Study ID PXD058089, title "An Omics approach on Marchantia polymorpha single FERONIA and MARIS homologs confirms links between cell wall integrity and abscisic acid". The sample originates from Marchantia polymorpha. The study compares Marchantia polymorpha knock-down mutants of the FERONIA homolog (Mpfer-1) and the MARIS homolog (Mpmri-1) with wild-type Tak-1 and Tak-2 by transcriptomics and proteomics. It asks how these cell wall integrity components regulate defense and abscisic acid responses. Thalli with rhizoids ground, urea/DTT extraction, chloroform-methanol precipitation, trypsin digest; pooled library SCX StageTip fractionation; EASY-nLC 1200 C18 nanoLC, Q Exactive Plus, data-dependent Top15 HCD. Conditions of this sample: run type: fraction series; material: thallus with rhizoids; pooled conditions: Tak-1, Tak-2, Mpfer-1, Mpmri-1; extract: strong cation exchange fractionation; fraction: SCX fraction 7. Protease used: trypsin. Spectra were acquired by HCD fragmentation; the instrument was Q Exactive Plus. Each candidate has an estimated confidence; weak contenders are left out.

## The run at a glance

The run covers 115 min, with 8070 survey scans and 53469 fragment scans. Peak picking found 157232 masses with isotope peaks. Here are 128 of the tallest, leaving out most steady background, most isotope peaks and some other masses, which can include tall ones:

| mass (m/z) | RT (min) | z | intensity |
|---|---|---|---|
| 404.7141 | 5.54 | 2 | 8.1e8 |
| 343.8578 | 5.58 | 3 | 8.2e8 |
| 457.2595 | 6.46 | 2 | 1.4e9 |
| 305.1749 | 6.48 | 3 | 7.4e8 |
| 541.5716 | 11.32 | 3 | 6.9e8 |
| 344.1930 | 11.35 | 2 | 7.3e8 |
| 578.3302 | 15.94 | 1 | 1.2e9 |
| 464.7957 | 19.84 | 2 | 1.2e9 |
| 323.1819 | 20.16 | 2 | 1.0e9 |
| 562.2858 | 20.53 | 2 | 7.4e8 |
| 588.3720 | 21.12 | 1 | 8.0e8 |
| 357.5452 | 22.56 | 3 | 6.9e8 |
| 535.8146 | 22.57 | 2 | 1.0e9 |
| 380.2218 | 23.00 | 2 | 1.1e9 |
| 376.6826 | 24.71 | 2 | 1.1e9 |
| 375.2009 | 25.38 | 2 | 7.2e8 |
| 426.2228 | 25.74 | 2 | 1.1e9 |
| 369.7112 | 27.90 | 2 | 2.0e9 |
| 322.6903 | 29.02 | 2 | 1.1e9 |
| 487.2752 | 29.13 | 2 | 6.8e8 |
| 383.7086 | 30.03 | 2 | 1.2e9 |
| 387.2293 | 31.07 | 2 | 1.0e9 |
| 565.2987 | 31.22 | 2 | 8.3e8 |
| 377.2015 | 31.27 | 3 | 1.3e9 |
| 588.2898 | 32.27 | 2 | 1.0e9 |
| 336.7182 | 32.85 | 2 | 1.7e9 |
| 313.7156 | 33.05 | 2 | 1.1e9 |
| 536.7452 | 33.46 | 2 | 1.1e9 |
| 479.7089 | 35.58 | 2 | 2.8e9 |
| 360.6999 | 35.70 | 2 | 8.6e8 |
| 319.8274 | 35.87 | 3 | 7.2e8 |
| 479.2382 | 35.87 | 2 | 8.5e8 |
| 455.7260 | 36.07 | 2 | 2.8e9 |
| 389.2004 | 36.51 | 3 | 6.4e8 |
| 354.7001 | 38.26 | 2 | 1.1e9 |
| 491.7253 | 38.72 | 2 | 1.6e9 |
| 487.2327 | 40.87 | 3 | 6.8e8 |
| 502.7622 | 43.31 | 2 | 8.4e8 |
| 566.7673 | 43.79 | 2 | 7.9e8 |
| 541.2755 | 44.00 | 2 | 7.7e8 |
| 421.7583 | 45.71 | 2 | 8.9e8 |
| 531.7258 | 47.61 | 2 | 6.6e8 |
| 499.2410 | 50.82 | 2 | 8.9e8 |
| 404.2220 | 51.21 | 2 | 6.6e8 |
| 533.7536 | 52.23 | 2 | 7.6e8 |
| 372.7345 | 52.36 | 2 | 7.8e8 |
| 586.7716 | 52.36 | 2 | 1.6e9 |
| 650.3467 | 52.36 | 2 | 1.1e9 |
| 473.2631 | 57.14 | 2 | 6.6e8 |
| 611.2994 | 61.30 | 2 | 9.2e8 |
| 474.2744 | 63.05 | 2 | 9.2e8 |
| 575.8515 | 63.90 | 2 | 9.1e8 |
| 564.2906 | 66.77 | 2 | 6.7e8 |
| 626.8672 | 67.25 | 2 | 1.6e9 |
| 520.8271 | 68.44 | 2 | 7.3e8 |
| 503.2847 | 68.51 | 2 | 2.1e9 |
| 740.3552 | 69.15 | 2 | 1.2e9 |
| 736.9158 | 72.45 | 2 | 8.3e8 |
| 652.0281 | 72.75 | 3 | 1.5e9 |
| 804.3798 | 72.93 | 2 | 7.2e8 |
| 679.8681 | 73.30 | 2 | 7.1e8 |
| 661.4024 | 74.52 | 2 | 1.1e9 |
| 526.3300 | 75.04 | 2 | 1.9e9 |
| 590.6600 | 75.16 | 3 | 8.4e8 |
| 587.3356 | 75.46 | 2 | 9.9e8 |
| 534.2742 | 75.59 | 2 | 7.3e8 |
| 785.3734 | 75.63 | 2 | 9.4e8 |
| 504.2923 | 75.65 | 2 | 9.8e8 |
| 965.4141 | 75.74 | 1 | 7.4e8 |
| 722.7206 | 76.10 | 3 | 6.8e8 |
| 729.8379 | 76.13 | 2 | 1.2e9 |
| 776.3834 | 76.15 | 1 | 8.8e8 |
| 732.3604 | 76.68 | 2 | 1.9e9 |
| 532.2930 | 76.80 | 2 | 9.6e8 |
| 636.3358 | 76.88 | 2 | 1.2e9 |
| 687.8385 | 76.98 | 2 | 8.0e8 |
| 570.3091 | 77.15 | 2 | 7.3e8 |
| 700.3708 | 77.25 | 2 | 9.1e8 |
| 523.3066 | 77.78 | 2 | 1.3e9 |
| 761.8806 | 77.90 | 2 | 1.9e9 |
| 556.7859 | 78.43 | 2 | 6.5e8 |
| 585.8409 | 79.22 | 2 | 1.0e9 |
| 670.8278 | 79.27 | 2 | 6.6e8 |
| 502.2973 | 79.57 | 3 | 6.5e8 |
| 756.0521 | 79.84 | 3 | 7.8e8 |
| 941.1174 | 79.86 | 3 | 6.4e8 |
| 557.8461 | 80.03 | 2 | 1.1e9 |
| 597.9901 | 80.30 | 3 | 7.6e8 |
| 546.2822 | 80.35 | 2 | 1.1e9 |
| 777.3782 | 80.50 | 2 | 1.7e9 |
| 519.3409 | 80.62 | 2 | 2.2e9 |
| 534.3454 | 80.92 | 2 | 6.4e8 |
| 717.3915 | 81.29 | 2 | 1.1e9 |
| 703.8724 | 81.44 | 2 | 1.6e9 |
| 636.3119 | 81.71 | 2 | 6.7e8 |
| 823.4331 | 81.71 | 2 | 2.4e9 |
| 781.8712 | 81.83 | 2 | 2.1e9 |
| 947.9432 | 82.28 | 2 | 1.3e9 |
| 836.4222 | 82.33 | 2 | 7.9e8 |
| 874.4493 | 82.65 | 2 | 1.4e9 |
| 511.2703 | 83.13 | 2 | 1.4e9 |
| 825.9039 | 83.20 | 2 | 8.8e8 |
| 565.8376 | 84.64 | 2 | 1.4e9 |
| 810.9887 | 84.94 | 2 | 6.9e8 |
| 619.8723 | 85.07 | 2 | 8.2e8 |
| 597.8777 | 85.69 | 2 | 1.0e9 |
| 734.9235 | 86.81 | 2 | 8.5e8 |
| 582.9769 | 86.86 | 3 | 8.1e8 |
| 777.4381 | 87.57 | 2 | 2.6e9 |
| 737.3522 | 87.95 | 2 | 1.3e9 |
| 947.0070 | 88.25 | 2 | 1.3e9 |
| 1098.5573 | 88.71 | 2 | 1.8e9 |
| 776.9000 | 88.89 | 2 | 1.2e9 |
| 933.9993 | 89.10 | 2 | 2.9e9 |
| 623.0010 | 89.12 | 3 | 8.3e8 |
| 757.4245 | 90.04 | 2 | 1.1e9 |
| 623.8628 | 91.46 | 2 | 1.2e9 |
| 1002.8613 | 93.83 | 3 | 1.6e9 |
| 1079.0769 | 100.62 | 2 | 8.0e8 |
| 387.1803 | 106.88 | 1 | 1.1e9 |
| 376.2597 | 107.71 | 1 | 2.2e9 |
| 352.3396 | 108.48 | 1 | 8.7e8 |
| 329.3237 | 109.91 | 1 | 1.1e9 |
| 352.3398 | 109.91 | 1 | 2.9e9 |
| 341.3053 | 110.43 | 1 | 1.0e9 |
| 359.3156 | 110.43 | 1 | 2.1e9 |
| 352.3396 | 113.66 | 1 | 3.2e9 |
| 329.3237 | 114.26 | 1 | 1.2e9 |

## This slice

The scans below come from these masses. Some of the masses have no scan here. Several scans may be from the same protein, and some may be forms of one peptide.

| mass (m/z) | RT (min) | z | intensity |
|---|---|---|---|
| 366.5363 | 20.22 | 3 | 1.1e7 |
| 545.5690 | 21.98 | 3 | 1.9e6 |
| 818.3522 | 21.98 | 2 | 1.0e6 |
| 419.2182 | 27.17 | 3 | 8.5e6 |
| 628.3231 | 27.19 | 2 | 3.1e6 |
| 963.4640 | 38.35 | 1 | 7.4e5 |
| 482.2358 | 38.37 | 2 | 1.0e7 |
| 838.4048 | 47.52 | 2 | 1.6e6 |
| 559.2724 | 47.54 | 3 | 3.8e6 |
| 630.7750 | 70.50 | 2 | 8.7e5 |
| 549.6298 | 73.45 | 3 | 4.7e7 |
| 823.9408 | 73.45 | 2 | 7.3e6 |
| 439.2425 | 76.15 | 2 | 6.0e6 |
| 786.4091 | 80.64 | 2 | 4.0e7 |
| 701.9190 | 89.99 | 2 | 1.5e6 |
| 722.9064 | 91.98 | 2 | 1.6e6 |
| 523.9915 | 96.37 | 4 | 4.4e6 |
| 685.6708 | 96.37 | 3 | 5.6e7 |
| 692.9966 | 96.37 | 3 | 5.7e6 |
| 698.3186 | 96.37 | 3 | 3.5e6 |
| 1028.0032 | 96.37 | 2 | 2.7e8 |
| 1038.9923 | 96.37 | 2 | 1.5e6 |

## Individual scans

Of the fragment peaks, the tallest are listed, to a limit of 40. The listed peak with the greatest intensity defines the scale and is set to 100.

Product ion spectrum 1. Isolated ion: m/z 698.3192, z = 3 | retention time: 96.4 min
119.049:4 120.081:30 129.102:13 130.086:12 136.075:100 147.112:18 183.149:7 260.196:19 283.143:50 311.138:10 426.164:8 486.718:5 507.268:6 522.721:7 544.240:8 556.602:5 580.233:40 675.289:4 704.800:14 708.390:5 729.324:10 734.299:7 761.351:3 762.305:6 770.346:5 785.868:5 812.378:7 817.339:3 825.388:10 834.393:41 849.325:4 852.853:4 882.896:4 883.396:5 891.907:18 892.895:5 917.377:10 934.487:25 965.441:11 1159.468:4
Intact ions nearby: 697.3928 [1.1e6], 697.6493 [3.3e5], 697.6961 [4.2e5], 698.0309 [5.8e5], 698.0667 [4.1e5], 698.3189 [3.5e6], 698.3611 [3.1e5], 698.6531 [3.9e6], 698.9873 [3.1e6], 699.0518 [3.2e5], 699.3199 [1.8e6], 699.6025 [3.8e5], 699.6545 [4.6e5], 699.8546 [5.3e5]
Identified fragments:
imm. F 120.081
y1-18 129.102
y1-17 130.086
imm. Y 136.075
y1 147.112
y2 260.196
a2 283.143
b2 311.138
b3 426.164
y15^3 556.602
y6 708.390
y13^2 729.324
y14^2 785.868
y15-18^2 825.388
y15^2 834.393
y16-18^2 882.896
y16-17^2 883.396
y16^2 891.907
y8 934.487
y17^2 965.441
b10 1159.468
Possible sequences:
1) YFDPLGLAEDPETFAELK, carrying a calcium ion in place of two protons (+37.947 Da) at an undetermined site (90%)
From: Chlorophyll a-b binding protein, chloroplastic (AXG93_1062s1170, A0A176W6J9)

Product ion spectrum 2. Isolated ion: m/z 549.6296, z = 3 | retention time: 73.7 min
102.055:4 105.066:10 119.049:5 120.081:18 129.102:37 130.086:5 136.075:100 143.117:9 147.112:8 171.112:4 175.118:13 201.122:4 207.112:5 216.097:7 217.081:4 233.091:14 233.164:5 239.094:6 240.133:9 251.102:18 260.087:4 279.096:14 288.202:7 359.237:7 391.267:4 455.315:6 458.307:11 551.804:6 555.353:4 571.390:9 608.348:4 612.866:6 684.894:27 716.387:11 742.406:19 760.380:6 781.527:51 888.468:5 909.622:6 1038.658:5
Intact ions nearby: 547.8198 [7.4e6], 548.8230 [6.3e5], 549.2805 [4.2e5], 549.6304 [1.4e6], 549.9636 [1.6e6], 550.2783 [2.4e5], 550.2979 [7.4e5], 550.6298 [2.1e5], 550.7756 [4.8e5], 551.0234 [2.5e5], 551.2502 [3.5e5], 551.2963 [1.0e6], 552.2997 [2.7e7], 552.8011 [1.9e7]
Identified fragments:
imm. E 102.055
imm. Y 136.075
VA-28 internal 143.117
VA internal 171.112
y1 175.118
a2 251.102
DGS internal 260.087
b2 279.096
y2 288.202
y3 359.237
y7^2 391.267
y8^2 455.315
y4 458.307
y10^2 555.353
y5 571.390
y11^2 612.866
y13^2 684.894
y14^2 742.406
y7 781.527
y8 909.622
y9 1038.658
Possible sequences:
1) YDGSDAEKPLLVAIR (99%)
From: Cytochrome b5 heme-binding domain-containing protein (AXG93_3756s1250, A0A176VFD7)

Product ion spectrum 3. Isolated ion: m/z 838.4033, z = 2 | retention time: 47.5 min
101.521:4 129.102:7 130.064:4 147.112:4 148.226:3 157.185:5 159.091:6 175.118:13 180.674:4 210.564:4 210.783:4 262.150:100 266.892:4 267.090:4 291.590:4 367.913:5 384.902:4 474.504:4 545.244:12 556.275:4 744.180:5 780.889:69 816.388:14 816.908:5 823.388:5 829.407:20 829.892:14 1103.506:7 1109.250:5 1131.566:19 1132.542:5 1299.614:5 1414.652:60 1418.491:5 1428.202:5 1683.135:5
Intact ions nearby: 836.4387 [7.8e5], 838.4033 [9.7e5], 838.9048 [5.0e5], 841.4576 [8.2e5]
Identified fragments:
imm. W 159.091
y1 175.118
y2 262.150
b4 545.244
y5-17 556.275
y14^2 780.889
p-17^2 829.892
b10 1103.506
y11 1131.566
b13 1414.652
Possible sequences:
1) DSWRPTSATTPVDSR (90%)
From: MPN domain-containing protein (Mp_1g14340, A0AAF6AQ26)

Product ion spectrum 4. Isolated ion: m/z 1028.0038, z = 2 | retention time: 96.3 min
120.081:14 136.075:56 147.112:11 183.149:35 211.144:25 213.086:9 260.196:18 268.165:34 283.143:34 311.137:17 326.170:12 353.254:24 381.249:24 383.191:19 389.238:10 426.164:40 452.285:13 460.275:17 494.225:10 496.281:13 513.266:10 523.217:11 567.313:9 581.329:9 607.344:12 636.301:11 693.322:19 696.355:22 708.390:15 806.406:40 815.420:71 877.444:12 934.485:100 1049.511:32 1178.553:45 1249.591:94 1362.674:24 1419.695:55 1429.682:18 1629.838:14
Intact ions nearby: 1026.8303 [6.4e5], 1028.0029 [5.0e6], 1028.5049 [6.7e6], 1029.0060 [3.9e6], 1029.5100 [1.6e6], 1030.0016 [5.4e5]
Compared with scan 1, this peptide measures about 37.94 Da lighter. Shared peaks include scan 1's b2, b3, y1, y2, y6 and y8. Moved by the same mass, divided by the ion's charge: that scan's y15^2 to 815.420.
Identified fragments:
imm. F 120.081
imm. Y 136.075
y1 147.112
PL-28 internal 183.149
PL internal 211.144
DP internal 213.086
y2 260.196
PLG internal 268.165
a2 283.143
b2 311.137
DPL internal 326.170
PLGL internal 381.249
DPLG internal 383.191
y3 389.238
b3 426.164
PLGLA internal 452.285
y4 460.275
b4 523.217
PLGLAE internal 581.329
y5 607.344
b5 636.301
b6 693.322
y6 708.390
b7 806.406
y15^2 815.420
b8 877.444
y8 934.485
y9 1049.511
y10 1178.553
y11 1249.591
y12 1362.674
y13 1419.695
y15 1629.838
Possible sequences:
1) YFDPLGLAEDPETFAELK (99%)
From: Chlorophyll a-b binding protein, chloroplastic (AXG93_1062s1170, A0A176W6J9)

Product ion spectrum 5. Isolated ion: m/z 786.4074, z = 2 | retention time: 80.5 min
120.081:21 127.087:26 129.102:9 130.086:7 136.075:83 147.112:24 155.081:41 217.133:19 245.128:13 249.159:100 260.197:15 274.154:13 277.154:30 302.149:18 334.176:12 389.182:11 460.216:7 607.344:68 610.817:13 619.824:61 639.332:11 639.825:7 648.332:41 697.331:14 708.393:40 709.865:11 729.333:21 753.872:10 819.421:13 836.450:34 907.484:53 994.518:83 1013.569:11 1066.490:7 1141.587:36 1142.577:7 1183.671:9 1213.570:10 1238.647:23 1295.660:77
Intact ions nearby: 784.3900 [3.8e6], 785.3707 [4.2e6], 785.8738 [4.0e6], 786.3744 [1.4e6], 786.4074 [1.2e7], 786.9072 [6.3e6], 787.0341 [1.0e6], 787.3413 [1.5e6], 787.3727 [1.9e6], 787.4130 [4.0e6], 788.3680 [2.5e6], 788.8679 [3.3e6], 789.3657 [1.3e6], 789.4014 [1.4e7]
Identified fragments:
imm. F 120.081
GP-28 internal 127.087
y1-18 129.102
y1-17 130.086
imm. Y 136.075
y1 147.112
GP internal 155.081
PF-28 internal 217.133
PF internal 245.128
a2 249.159
y2 260.197
b2 277.154
GPF internal 302.149
b3 334.176
GPFS internal 389.182
y5 607.344
y11-18^2 610.817
y11^2 619.824
y12-18^2 639.332
y12-17^2 639.825
y12^2 648.332
y6 708.393
y7-17 819.421
y7 836.450
y8 907.484
y9 994.518
y10 1141.587
y11 1238.647
y12 1295.660
Possible sequences:
1) YLGPFSAQTPSYLK (99%)
From: Chlorophyll a-b binding protein, chloroplastic (AXG93_1062s1170, A0A176W6J9)

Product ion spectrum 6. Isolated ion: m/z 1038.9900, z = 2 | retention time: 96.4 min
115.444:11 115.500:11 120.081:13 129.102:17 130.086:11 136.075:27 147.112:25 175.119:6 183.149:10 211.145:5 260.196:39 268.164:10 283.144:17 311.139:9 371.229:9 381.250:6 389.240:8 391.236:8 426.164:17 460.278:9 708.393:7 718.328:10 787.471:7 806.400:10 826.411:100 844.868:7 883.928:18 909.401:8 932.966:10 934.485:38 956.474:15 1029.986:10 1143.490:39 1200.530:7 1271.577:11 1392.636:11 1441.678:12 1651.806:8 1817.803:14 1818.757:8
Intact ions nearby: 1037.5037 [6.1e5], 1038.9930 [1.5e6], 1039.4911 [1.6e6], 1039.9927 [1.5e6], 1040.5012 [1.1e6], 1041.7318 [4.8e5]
Relative to scan 4, the neutral mass is about 21.97 Da heavier. The peaks in common include scan 4's b3, b7, y1, y2, y3, y4, y6 and y8. Moved by the same mass, divided by the ion's charge: that scan's y10 to 1200.530, y11 to 1271.577, y13 to 1441.678, y15 to 1651.806, y15^2 to 826.411.
Identified fragments:
imm. F 120.081
y1-18 129.102
y1-17 130.086
imm. Y 136.075
y1 147.112
PL-28 internal 183.149
PL internal 211.145
y2 260.196
PLG internal 268.164
a2 283.144
b2 311.139
y3-18 371.229
PLGL internal 381.250
y3 389.240
b3 426.164
y4 460.278
y6 708.393
b7 806.400
y15^2 826.411
y16^2 883.928
y8 934.485
p-18^2 1029.986
b10 1143.490
y10 1200.530
y11 1271.577
y13 1441.678
y15 1651.806
b16 1817.803
Possible sequences:
1) YFDPLGLAEDPETFAELK and a sodium ion in place of a proton (+21.982 Da), position not fixed by the fragments (90%)
From: Chlorophyll a-b binding protein, chloroplastic (AXG93_1062s1170, A0A176W6J9)

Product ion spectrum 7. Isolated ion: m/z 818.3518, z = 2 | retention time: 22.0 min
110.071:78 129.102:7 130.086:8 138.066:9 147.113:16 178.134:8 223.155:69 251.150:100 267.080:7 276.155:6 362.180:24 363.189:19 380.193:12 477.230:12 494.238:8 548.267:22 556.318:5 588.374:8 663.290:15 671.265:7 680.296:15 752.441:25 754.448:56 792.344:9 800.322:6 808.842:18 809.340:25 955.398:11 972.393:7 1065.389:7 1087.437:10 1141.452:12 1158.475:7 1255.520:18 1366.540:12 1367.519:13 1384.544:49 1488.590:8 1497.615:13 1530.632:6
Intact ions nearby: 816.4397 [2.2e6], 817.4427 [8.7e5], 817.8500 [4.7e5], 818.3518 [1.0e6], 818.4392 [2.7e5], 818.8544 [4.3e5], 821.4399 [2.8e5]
Identified fragments:
imm. H 110.071
y1-18 129.102
y1-17 130.086
y1 147.113
a2 223.155
b2 251.150
y2 276.155
b3-18 362.180
y3 363.189
b3 380.193
y4 477.230
b4 494.238
y5 548.267
y6 663.290
b12-18^2 671.265
b6 680.296
y7 792.344
p-18^2 808.842
p-17^2 809.340
y8 955.398
b8 972.393
b9 1087.437
y10 1141.452
b10 1158.475
y11 1255.520
y12-18 1366.540
y12-17 1367.519
y12 1384.544
b13 1488.590
y13 1497.615
Possible sequences:
1) HLENGEYEDANSEK isolated at M+1 (99%)
From: PH domain-containing protein (AXG93_2528s1070, A0A176WR14)

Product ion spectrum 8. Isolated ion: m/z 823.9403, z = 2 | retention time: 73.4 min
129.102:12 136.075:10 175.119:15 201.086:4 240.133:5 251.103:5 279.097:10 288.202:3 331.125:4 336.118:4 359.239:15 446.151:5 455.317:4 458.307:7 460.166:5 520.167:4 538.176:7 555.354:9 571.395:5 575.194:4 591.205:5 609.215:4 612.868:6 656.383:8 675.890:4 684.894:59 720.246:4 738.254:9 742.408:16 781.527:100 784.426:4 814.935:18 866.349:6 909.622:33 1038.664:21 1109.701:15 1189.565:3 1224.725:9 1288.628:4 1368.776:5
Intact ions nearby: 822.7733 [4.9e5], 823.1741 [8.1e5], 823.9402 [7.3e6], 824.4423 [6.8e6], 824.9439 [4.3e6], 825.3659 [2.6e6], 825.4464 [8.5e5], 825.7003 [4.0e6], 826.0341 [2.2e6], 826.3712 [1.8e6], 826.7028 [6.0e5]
The same neutral mass as scan 2, in a different charge state and at about the same time. Shared peaks include that scan's y7, y8, y8^2, y9, y10^2, y11^2, y13^2 and y14^2.
Identified fragments:
imm. Y 136.075
y1 175.119
AE internal 201.086
a2 251.103
b2 279.097
y2 288.202
GSDA internal 331.125
b3 336.118
y3 359.239
y8^2 455.317
y4 458.307
b5-18 520.167
b5 538.176
y10^2 555.354
y5 571.395
b6-18 591.205
b6 609.215
y11^2 612.868
y12^2 656.383
y13-18^2 675.890
y13^2 684.894
b7-18 720.246
b7 738.254
y14^2 742.408
y7 781.527
p-18^2 814.935
b8 866.349
y8 909.622
y9 1038.664
y10 1109.701
b11 1189.565
y11 1224.725
b12 1288.628
y13 1368.776
Possible sequences:
1) YDGSDAEKPLLVAIR (99%)
From: Cytochrome b5 heme-binding domain-containing protein (AXG93_3756s1250, A0A176VFD7)

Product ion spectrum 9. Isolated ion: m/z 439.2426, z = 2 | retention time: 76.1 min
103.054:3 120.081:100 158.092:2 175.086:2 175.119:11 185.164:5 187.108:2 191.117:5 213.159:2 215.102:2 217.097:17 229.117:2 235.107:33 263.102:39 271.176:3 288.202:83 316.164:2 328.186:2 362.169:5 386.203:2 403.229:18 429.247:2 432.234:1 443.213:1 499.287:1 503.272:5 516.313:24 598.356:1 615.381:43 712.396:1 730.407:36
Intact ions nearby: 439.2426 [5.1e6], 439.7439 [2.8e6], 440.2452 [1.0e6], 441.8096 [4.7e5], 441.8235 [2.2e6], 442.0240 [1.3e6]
Identified fragments:
imm. F 120.081
y1-17 158.092
y1 175.119
VI-28 internal 185.164
DV-28 internal 187.108
VI internal 213.159
DV internal 215.102
ID internal 229.117
a2 235.107
b2 263.102
y2-17 271.176
y2 288.202
DVI internal 328.186
b3 362.169
y3-17 386.203
y3 403.229
DVID internal 443.213
y4-17 499.287
y4 516.313
y5-17 598.356
y5 615.381
y6-18 712.396
y6 730.407
Possible sequences:
1) FDVIDLR (99%)
From: MPN domain-containing protein (Mp_1g14340, A0AAF6AQ26)

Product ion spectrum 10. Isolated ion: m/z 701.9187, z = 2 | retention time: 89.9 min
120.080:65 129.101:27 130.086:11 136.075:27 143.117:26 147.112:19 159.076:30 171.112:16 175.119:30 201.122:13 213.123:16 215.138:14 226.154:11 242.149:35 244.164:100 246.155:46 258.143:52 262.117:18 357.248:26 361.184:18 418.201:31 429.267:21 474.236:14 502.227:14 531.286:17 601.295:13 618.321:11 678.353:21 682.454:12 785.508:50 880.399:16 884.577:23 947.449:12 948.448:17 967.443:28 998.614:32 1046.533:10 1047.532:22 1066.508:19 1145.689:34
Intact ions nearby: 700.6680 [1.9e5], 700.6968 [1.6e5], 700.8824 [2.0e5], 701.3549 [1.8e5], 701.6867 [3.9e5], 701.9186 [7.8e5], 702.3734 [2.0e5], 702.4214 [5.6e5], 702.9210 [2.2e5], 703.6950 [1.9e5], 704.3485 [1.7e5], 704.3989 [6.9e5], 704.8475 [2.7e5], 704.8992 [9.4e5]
Identified fragments:
imm. F 120.080
y1-18 129.101
y1-17 130.086
y1 147.112
b2 159.076
VT internal 201.122
TL internal 215.138
y2-18 226.154
y2 244.164
b3 258.143
FN internal 262.117
y3 357.248
VFN internal 361.184
TTLI internal 429.267
b5-17 502.227
b6-17 601.295
b6 618.321
y7 785.508
y8 884.577
y9 998.614
y10 1145.689
Possible sequences:
1) TGVFNVTTLIIPK (99%)
From: MPN domain-containing protein (Mp_1g14340, A0AAF6AQ26)

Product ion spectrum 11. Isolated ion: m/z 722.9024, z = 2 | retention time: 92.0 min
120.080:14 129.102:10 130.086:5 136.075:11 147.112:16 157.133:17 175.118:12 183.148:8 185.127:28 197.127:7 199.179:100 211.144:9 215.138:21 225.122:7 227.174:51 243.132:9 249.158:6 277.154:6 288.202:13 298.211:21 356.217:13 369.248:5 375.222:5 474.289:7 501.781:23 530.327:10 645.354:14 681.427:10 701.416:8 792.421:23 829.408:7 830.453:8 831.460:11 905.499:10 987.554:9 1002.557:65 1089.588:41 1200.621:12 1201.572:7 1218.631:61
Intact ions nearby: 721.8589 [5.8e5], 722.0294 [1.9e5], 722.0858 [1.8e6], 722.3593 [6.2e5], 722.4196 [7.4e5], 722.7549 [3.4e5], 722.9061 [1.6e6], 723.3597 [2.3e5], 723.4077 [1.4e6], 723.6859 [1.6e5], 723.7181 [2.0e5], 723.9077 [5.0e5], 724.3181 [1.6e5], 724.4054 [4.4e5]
Identified fragments:
imm. F 120.080
y1 175.118
PL-28 internal 183.148
a2 199.179
PL internal 211.144
IE-28 internal 215.138
IE-18 internal 225.122
b2 227.174
IE internal 243.132
y2 288.202
b3 356.217
y8^2 501.781
y4 530.327
y5 645.354
y6 792.421
y7 905.499
y8 1002.557
y9 1089.588
y10-18 1200.621
y10 1218.631
Possible sequences:
1) LIESPLFDLEIR (90%)
From: ArsA/GET3 Anion-transporting ATPase-like domain-containing protein (Mp_3g10760, A0AAF6AZG9)
Apparently also in the isolation window: ALLAPASLIAANAGVEGAVVVEK/3 at m/z 721.75, with y1 147.112, b2 185.127, b3 298.211, b4 369.248, y3 375.222, y4 474.289, y7 701.416, y8 830.453

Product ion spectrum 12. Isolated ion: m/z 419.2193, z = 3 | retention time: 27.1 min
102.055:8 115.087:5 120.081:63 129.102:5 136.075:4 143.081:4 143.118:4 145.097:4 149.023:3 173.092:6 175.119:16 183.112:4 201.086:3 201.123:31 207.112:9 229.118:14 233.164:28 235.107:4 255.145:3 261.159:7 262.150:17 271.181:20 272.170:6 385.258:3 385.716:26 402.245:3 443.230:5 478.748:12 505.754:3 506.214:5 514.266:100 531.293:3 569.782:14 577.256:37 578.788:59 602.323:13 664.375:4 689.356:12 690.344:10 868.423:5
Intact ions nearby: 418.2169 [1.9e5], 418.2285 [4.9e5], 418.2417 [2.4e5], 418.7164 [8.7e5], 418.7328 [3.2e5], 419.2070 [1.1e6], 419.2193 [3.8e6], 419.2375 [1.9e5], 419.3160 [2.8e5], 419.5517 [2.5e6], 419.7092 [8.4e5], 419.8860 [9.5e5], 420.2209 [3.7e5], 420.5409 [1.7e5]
Identified fragments:
imm. E 102.055
AA-28 internal 115.087
AA internal 143.081
EA-28 internal 173.092
y1 175.119
EA internal 201.086
a2 201.123
b2 229.118
y2-17 255.145
y4^2 271.181
y2 272.170
y3 385.258
y6^2 385.716
y7^2 443.230
y8^2 478.748
y9-17^2 505.754
y9^2 514.266
y10-18^2 569.782
y10^2 578.788
y7-17 868.423
Possible sequences:
1) VEAADNDRLPR (99%)
From: Uncharacterized protein (AXG93_3137s1120, A0A176W569)

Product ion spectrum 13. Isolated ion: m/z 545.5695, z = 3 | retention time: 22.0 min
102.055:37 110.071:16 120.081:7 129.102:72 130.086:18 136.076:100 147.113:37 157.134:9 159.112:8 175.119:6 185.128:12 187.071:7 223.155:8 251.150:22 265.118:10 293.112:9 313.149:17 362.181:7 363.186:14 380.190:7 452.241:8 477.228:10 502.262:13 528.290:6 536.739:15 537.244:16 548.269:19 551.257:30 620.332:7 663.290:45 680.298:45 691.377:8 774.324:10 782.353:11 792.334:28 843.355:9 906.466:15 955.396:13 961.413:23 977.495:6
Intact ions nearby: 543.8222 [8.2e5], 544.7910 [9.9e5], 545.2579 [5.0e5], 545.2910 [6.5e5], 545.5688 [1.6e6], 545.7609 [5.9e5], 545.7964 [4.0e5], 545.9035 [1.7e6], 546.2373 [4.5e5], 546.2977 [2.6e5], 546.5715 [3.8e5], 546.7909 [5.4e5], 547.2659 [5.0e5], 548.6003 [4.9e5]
Identified fragments:
imm. E 102.055
imm. H 110.071
y1-18 129.102
y1-17 130.086
imm. Y 136.076
y1 147.113
GE internal 187.071
a2 223.155
b2 251.150
EY-28 internal 265.118
EY internal 293.112
b3-18 362.181
y3 363.186
b3 380.190
y4 477.228
y5 548.269
b5 551.257
y6 663.290
b6 680.298
y7-18 774.324
y7 792.334
b7 843.355
y8 955.396
Possible sequences:
1) HLENGEYEDANSEK (99%)
From: PH domain-containing protein (AXG93_2528s1070, A0A176WR14)

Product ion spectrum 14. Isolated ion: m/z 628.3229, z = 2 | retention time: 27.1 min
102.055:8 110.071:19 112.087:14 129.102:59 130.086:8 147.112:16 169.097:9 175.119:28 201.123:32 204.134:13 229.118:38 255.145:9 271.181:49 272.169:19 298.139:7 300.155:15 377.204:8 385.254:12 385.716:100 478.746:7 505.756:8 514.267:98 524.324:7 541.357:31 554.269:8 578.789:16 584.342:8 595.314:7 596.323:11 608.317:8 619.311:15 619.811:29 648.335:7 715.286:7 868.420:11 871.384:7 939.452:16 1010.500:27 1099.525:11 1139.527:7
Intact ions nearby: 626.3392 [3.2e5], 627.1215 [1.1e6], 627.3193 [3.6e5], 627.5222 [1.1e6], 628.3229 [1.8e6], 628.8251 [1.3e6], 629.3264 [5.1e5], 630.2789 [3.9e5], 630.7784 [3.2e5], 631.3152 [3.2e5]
Same neutral mass as scan 12, in a different charge state and at about the same time. The peaks in common include scan 12's b2, y1, y2, y3, y6^2, y8^2, y9^2 and y10^2.
Identified fragments:
imm. E 102.055
imm. R-17 112.087
y1 175.119
a2 201.123
b2 229.118
y2-17 255.145
y2 272.169
b3 300.155
y6-17^2 377.204
y3 385.254
y6^2 385.716
y8^2 478.746
y9-17^2 505.756
y9^2 514.267
y4-17 524.324
y4 541.357
y10^2 578.789
p-18^2 619.311
p-17^2 619.811
b7 715.286
y7-17 868.420
b8 871.384
y8-17 939.452
y9-17 1010.500
y10-17 1139.527
Possible sequences:
1) VEAADNDRLPR (99%)
From: Uncharacterized protein (AXG93_3137s1120, A0A176W569)

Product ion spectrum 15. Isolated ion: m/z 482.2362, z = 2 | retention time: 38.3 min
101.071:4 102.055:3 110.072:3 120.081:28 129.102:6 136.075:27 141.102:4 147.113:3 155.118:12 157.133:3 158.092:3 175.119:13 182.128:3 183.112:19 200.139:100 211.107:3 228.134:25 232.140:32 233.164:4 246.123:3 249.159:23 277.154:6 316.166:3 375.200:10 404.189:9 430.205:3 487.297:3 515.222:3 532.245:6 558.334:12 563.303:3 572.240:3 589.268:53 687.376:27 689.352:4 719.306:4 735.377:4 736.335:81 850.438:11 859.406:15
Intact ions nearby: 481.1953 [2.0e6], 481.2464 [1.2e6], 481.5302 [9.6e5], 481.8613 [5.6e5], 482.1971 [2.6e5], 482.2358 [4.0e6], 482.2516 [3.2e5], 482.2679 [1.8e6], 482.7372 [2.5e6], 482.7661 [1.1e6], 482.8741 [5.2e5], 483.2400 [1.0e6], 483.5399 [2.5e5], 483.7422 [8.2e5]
Identified fragments:
imm. Q 101.071
imm. F 120.081
y1-17 158.092
y1 175.119
a2 200.139
b2-17 211.107
b2 228.134
y2 232.140
b3 375.200
y4 404.189
y5-17 515.222
y5 532.245
y6-17 572.240
y6 589.268
y7-17 719.306
y7 736.335
Possible sequences:
1) NLFGQGDGR (99%)
From: ArsA/GET3 Anion-transporting ATPase-like domain-containing protein (Mp_3g10760, A0AAF6AZG9)
Apparently also in the isolation window: LYEAQAIR/2 at m/z 482.27, with b2 277.154, y4 487.297, y5 558.334, y6 687.376, y7 850.438

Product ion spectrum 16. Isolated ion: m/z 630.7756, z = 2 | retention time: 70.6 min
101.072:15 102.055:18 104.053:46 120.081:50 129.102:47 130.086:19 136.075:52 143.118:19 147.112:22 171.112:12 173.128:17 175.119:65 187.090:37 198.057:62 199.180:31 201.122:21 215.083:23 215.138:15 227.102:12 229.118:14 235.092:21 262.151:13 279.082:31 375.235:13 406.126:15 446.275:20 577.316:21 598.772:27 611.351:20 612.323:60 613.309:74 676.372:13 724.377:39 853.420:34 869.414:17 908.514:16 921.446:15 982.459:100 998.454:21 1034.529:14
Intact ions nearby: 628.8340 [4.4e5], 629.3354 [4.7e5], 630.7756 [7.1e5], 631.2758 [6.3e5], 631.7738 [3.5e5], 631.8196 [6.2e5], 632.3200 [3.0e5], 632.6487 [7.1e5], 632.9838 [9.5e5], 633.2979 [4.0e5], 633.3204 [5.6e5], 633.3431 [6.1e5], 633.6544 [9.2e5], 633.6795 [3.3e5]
Identified fragments:
imm. E 102.055
imm. M 104.053
imm. F 120.081
y1 175.119
b2-64 215.083
y2 262.151
b2 279.082
y3 375.235
y4 446.275
y5 577.316
p-64^2 598.772
y6 724.377
y7 853.420
y8 982.459
Possible sequences:
1) M[Oxidation]MEEFMALSR (60%)
2) MM[Oxidation]EEFMALSR (35%)
From: MPN domain-containing protein (Mp_1g14340, A0AAF6AQ26)

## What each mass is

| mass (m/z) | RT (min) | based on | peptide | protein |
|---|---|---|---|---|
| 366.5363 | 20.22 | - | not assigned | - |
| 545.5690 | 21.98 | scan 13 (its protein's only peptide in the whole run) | HLENGEYEDANSEK | PH domain-containing protein (A0A176WR14) (rests on one peptide) |
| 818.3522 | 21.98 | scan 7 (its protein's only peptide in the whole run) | HLENGEYEDANSEK isolated at M+1 | PH domain-containing protein (A0A176WR14) (rests on one peptide) |
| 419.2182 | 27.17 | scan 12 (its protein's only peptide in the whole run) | VEAADNDRLPR | Uncharacterized protein (A0A176W569) (rests on one peptide) |
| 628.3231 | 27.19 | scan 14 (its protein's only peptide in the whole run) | VEAADNDRLPR | Uncharacterized protein (A0A176W569) (rests on one peptide) |
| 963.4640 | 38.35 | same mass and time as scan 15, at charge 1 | NLFGQGDGR | ArsA/GET3 Anion-transporting ATPase-like domain-containing protein (A0AAF6AZG9) |
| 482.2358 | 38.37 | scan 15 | NLFGQGDGR | ArsA/GET3 Anion-transporting ATPase-like domain-containing protein (A0AAF6AZG9) |
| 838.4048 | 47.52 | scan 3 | DSWRPTSATTPVDSR | MPN domain-containing protein (A0AAF6AQ26) |
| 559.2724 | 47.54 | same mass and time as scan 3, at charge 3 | DSWRPTSATTPVDSR | MPN domain-containing protein (A0AAF6AQ26) |
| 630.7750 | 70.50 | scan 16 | M[Oxidation]MEEFMALSR (site uncertain) | MPN domain-containing protein (A0AAF6AQ26) |
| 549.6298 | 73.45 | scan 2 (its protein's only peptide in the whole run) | YDGSDAEKPLLVAIR | Cytochrome b5 heme-binding domain-containing protein (A0A176VFD7) (rests on one peptide) |
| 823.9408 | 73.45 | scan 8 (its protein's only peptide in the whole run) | YDGSDAEKPLLVAIR | Cytochrome b5 heme-binding domain-containing protein (A0A176VFD7) (rests on one peptide) |
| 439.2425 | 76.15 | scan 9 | FDVIDLR | MPN domain-containing protein (A0AAF6AQ26) |
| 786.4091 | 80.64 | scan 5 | YLGPFSAQTPSYLK | Chlorophyll a-b binding protein, chloroplastic (A0A176W6J9) |
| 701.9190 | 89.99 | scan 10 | TGVFNVTTLIIPK | MPN domain-containing protein (A0AAF6AQ26) |
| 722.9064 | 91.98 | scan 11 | LIESPLFDLEIR | ArsA/GET3 Anion-transporting ATPase-like domain-containing protein (A0AAF6AZG9) |
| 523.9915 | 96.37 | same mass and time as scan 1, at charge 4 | YFDPLGLAEDPETFAELK and a calcium ion in place of two protons (+37.947 Da), position not fixed by the fragments | Chlorophyll a-b binding protein, chloroplastic (A0A176W6J9) |
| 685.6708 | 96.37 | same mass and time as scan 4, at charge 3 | YFDPLGLAEDPETFAELK | Chlorophyll a-b binding protein, chloroplastic (A0A176W6J9) |
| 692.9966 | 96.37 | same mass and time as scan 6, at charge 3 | YFDPLGLAEDPETFAELK with a sodium ion in place of a proton (+21.982 Da) (unlocalised) | Chlorophyll a-b binding protein, chloroplastic (A0A176W6J9) |
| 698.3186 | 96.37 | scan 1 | YFDPLGLAEDPETFAELK + a calcium ion in place of two protons (+37.947 Da) (site open) | Chlorophyll a-b binding protein, chloroplastic (A0A176W6J9) |
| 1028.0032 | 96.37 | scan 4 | YFDPLGLAEDPETFAELK | Chlorophyll a-b binding protein, chloroplastic (A0A176W6J9) |
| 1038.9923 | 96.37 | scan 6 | YFDPLGLAEDPETFAELK and a sodium ion in place of a proton (+21.982 Da), position not fixed by the fragments | Chlorophyll a-b binding protein, chloroplastic (A0A176W6J9) |

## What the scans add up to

- Scans 1, 4, 5 and 6: 2 peptides of Chlorophyll a-b binding protein, chloroplastic (AXG93_1062s1170, A0A176W6J9). These scans cover residues 82-95 and 220-237 of its 292 residues.
- Scans 3, 9, 10 and 16: 4 peptides of MPN domain-containing protein (Mp_1g14340, A0AAF6AQ26). These scans cover residues 160-174, 332-341, 360-372 and 494-500 of its 502 residues.
- Scans 11 and 15: 2 peptides of ArsA/GET3 Anion-transporting ATPase-like domain-containing protein (Mp_3g10760, A0AAF6AZG9). These scans cover residues 320-328 and 429-440 of its 454 residues.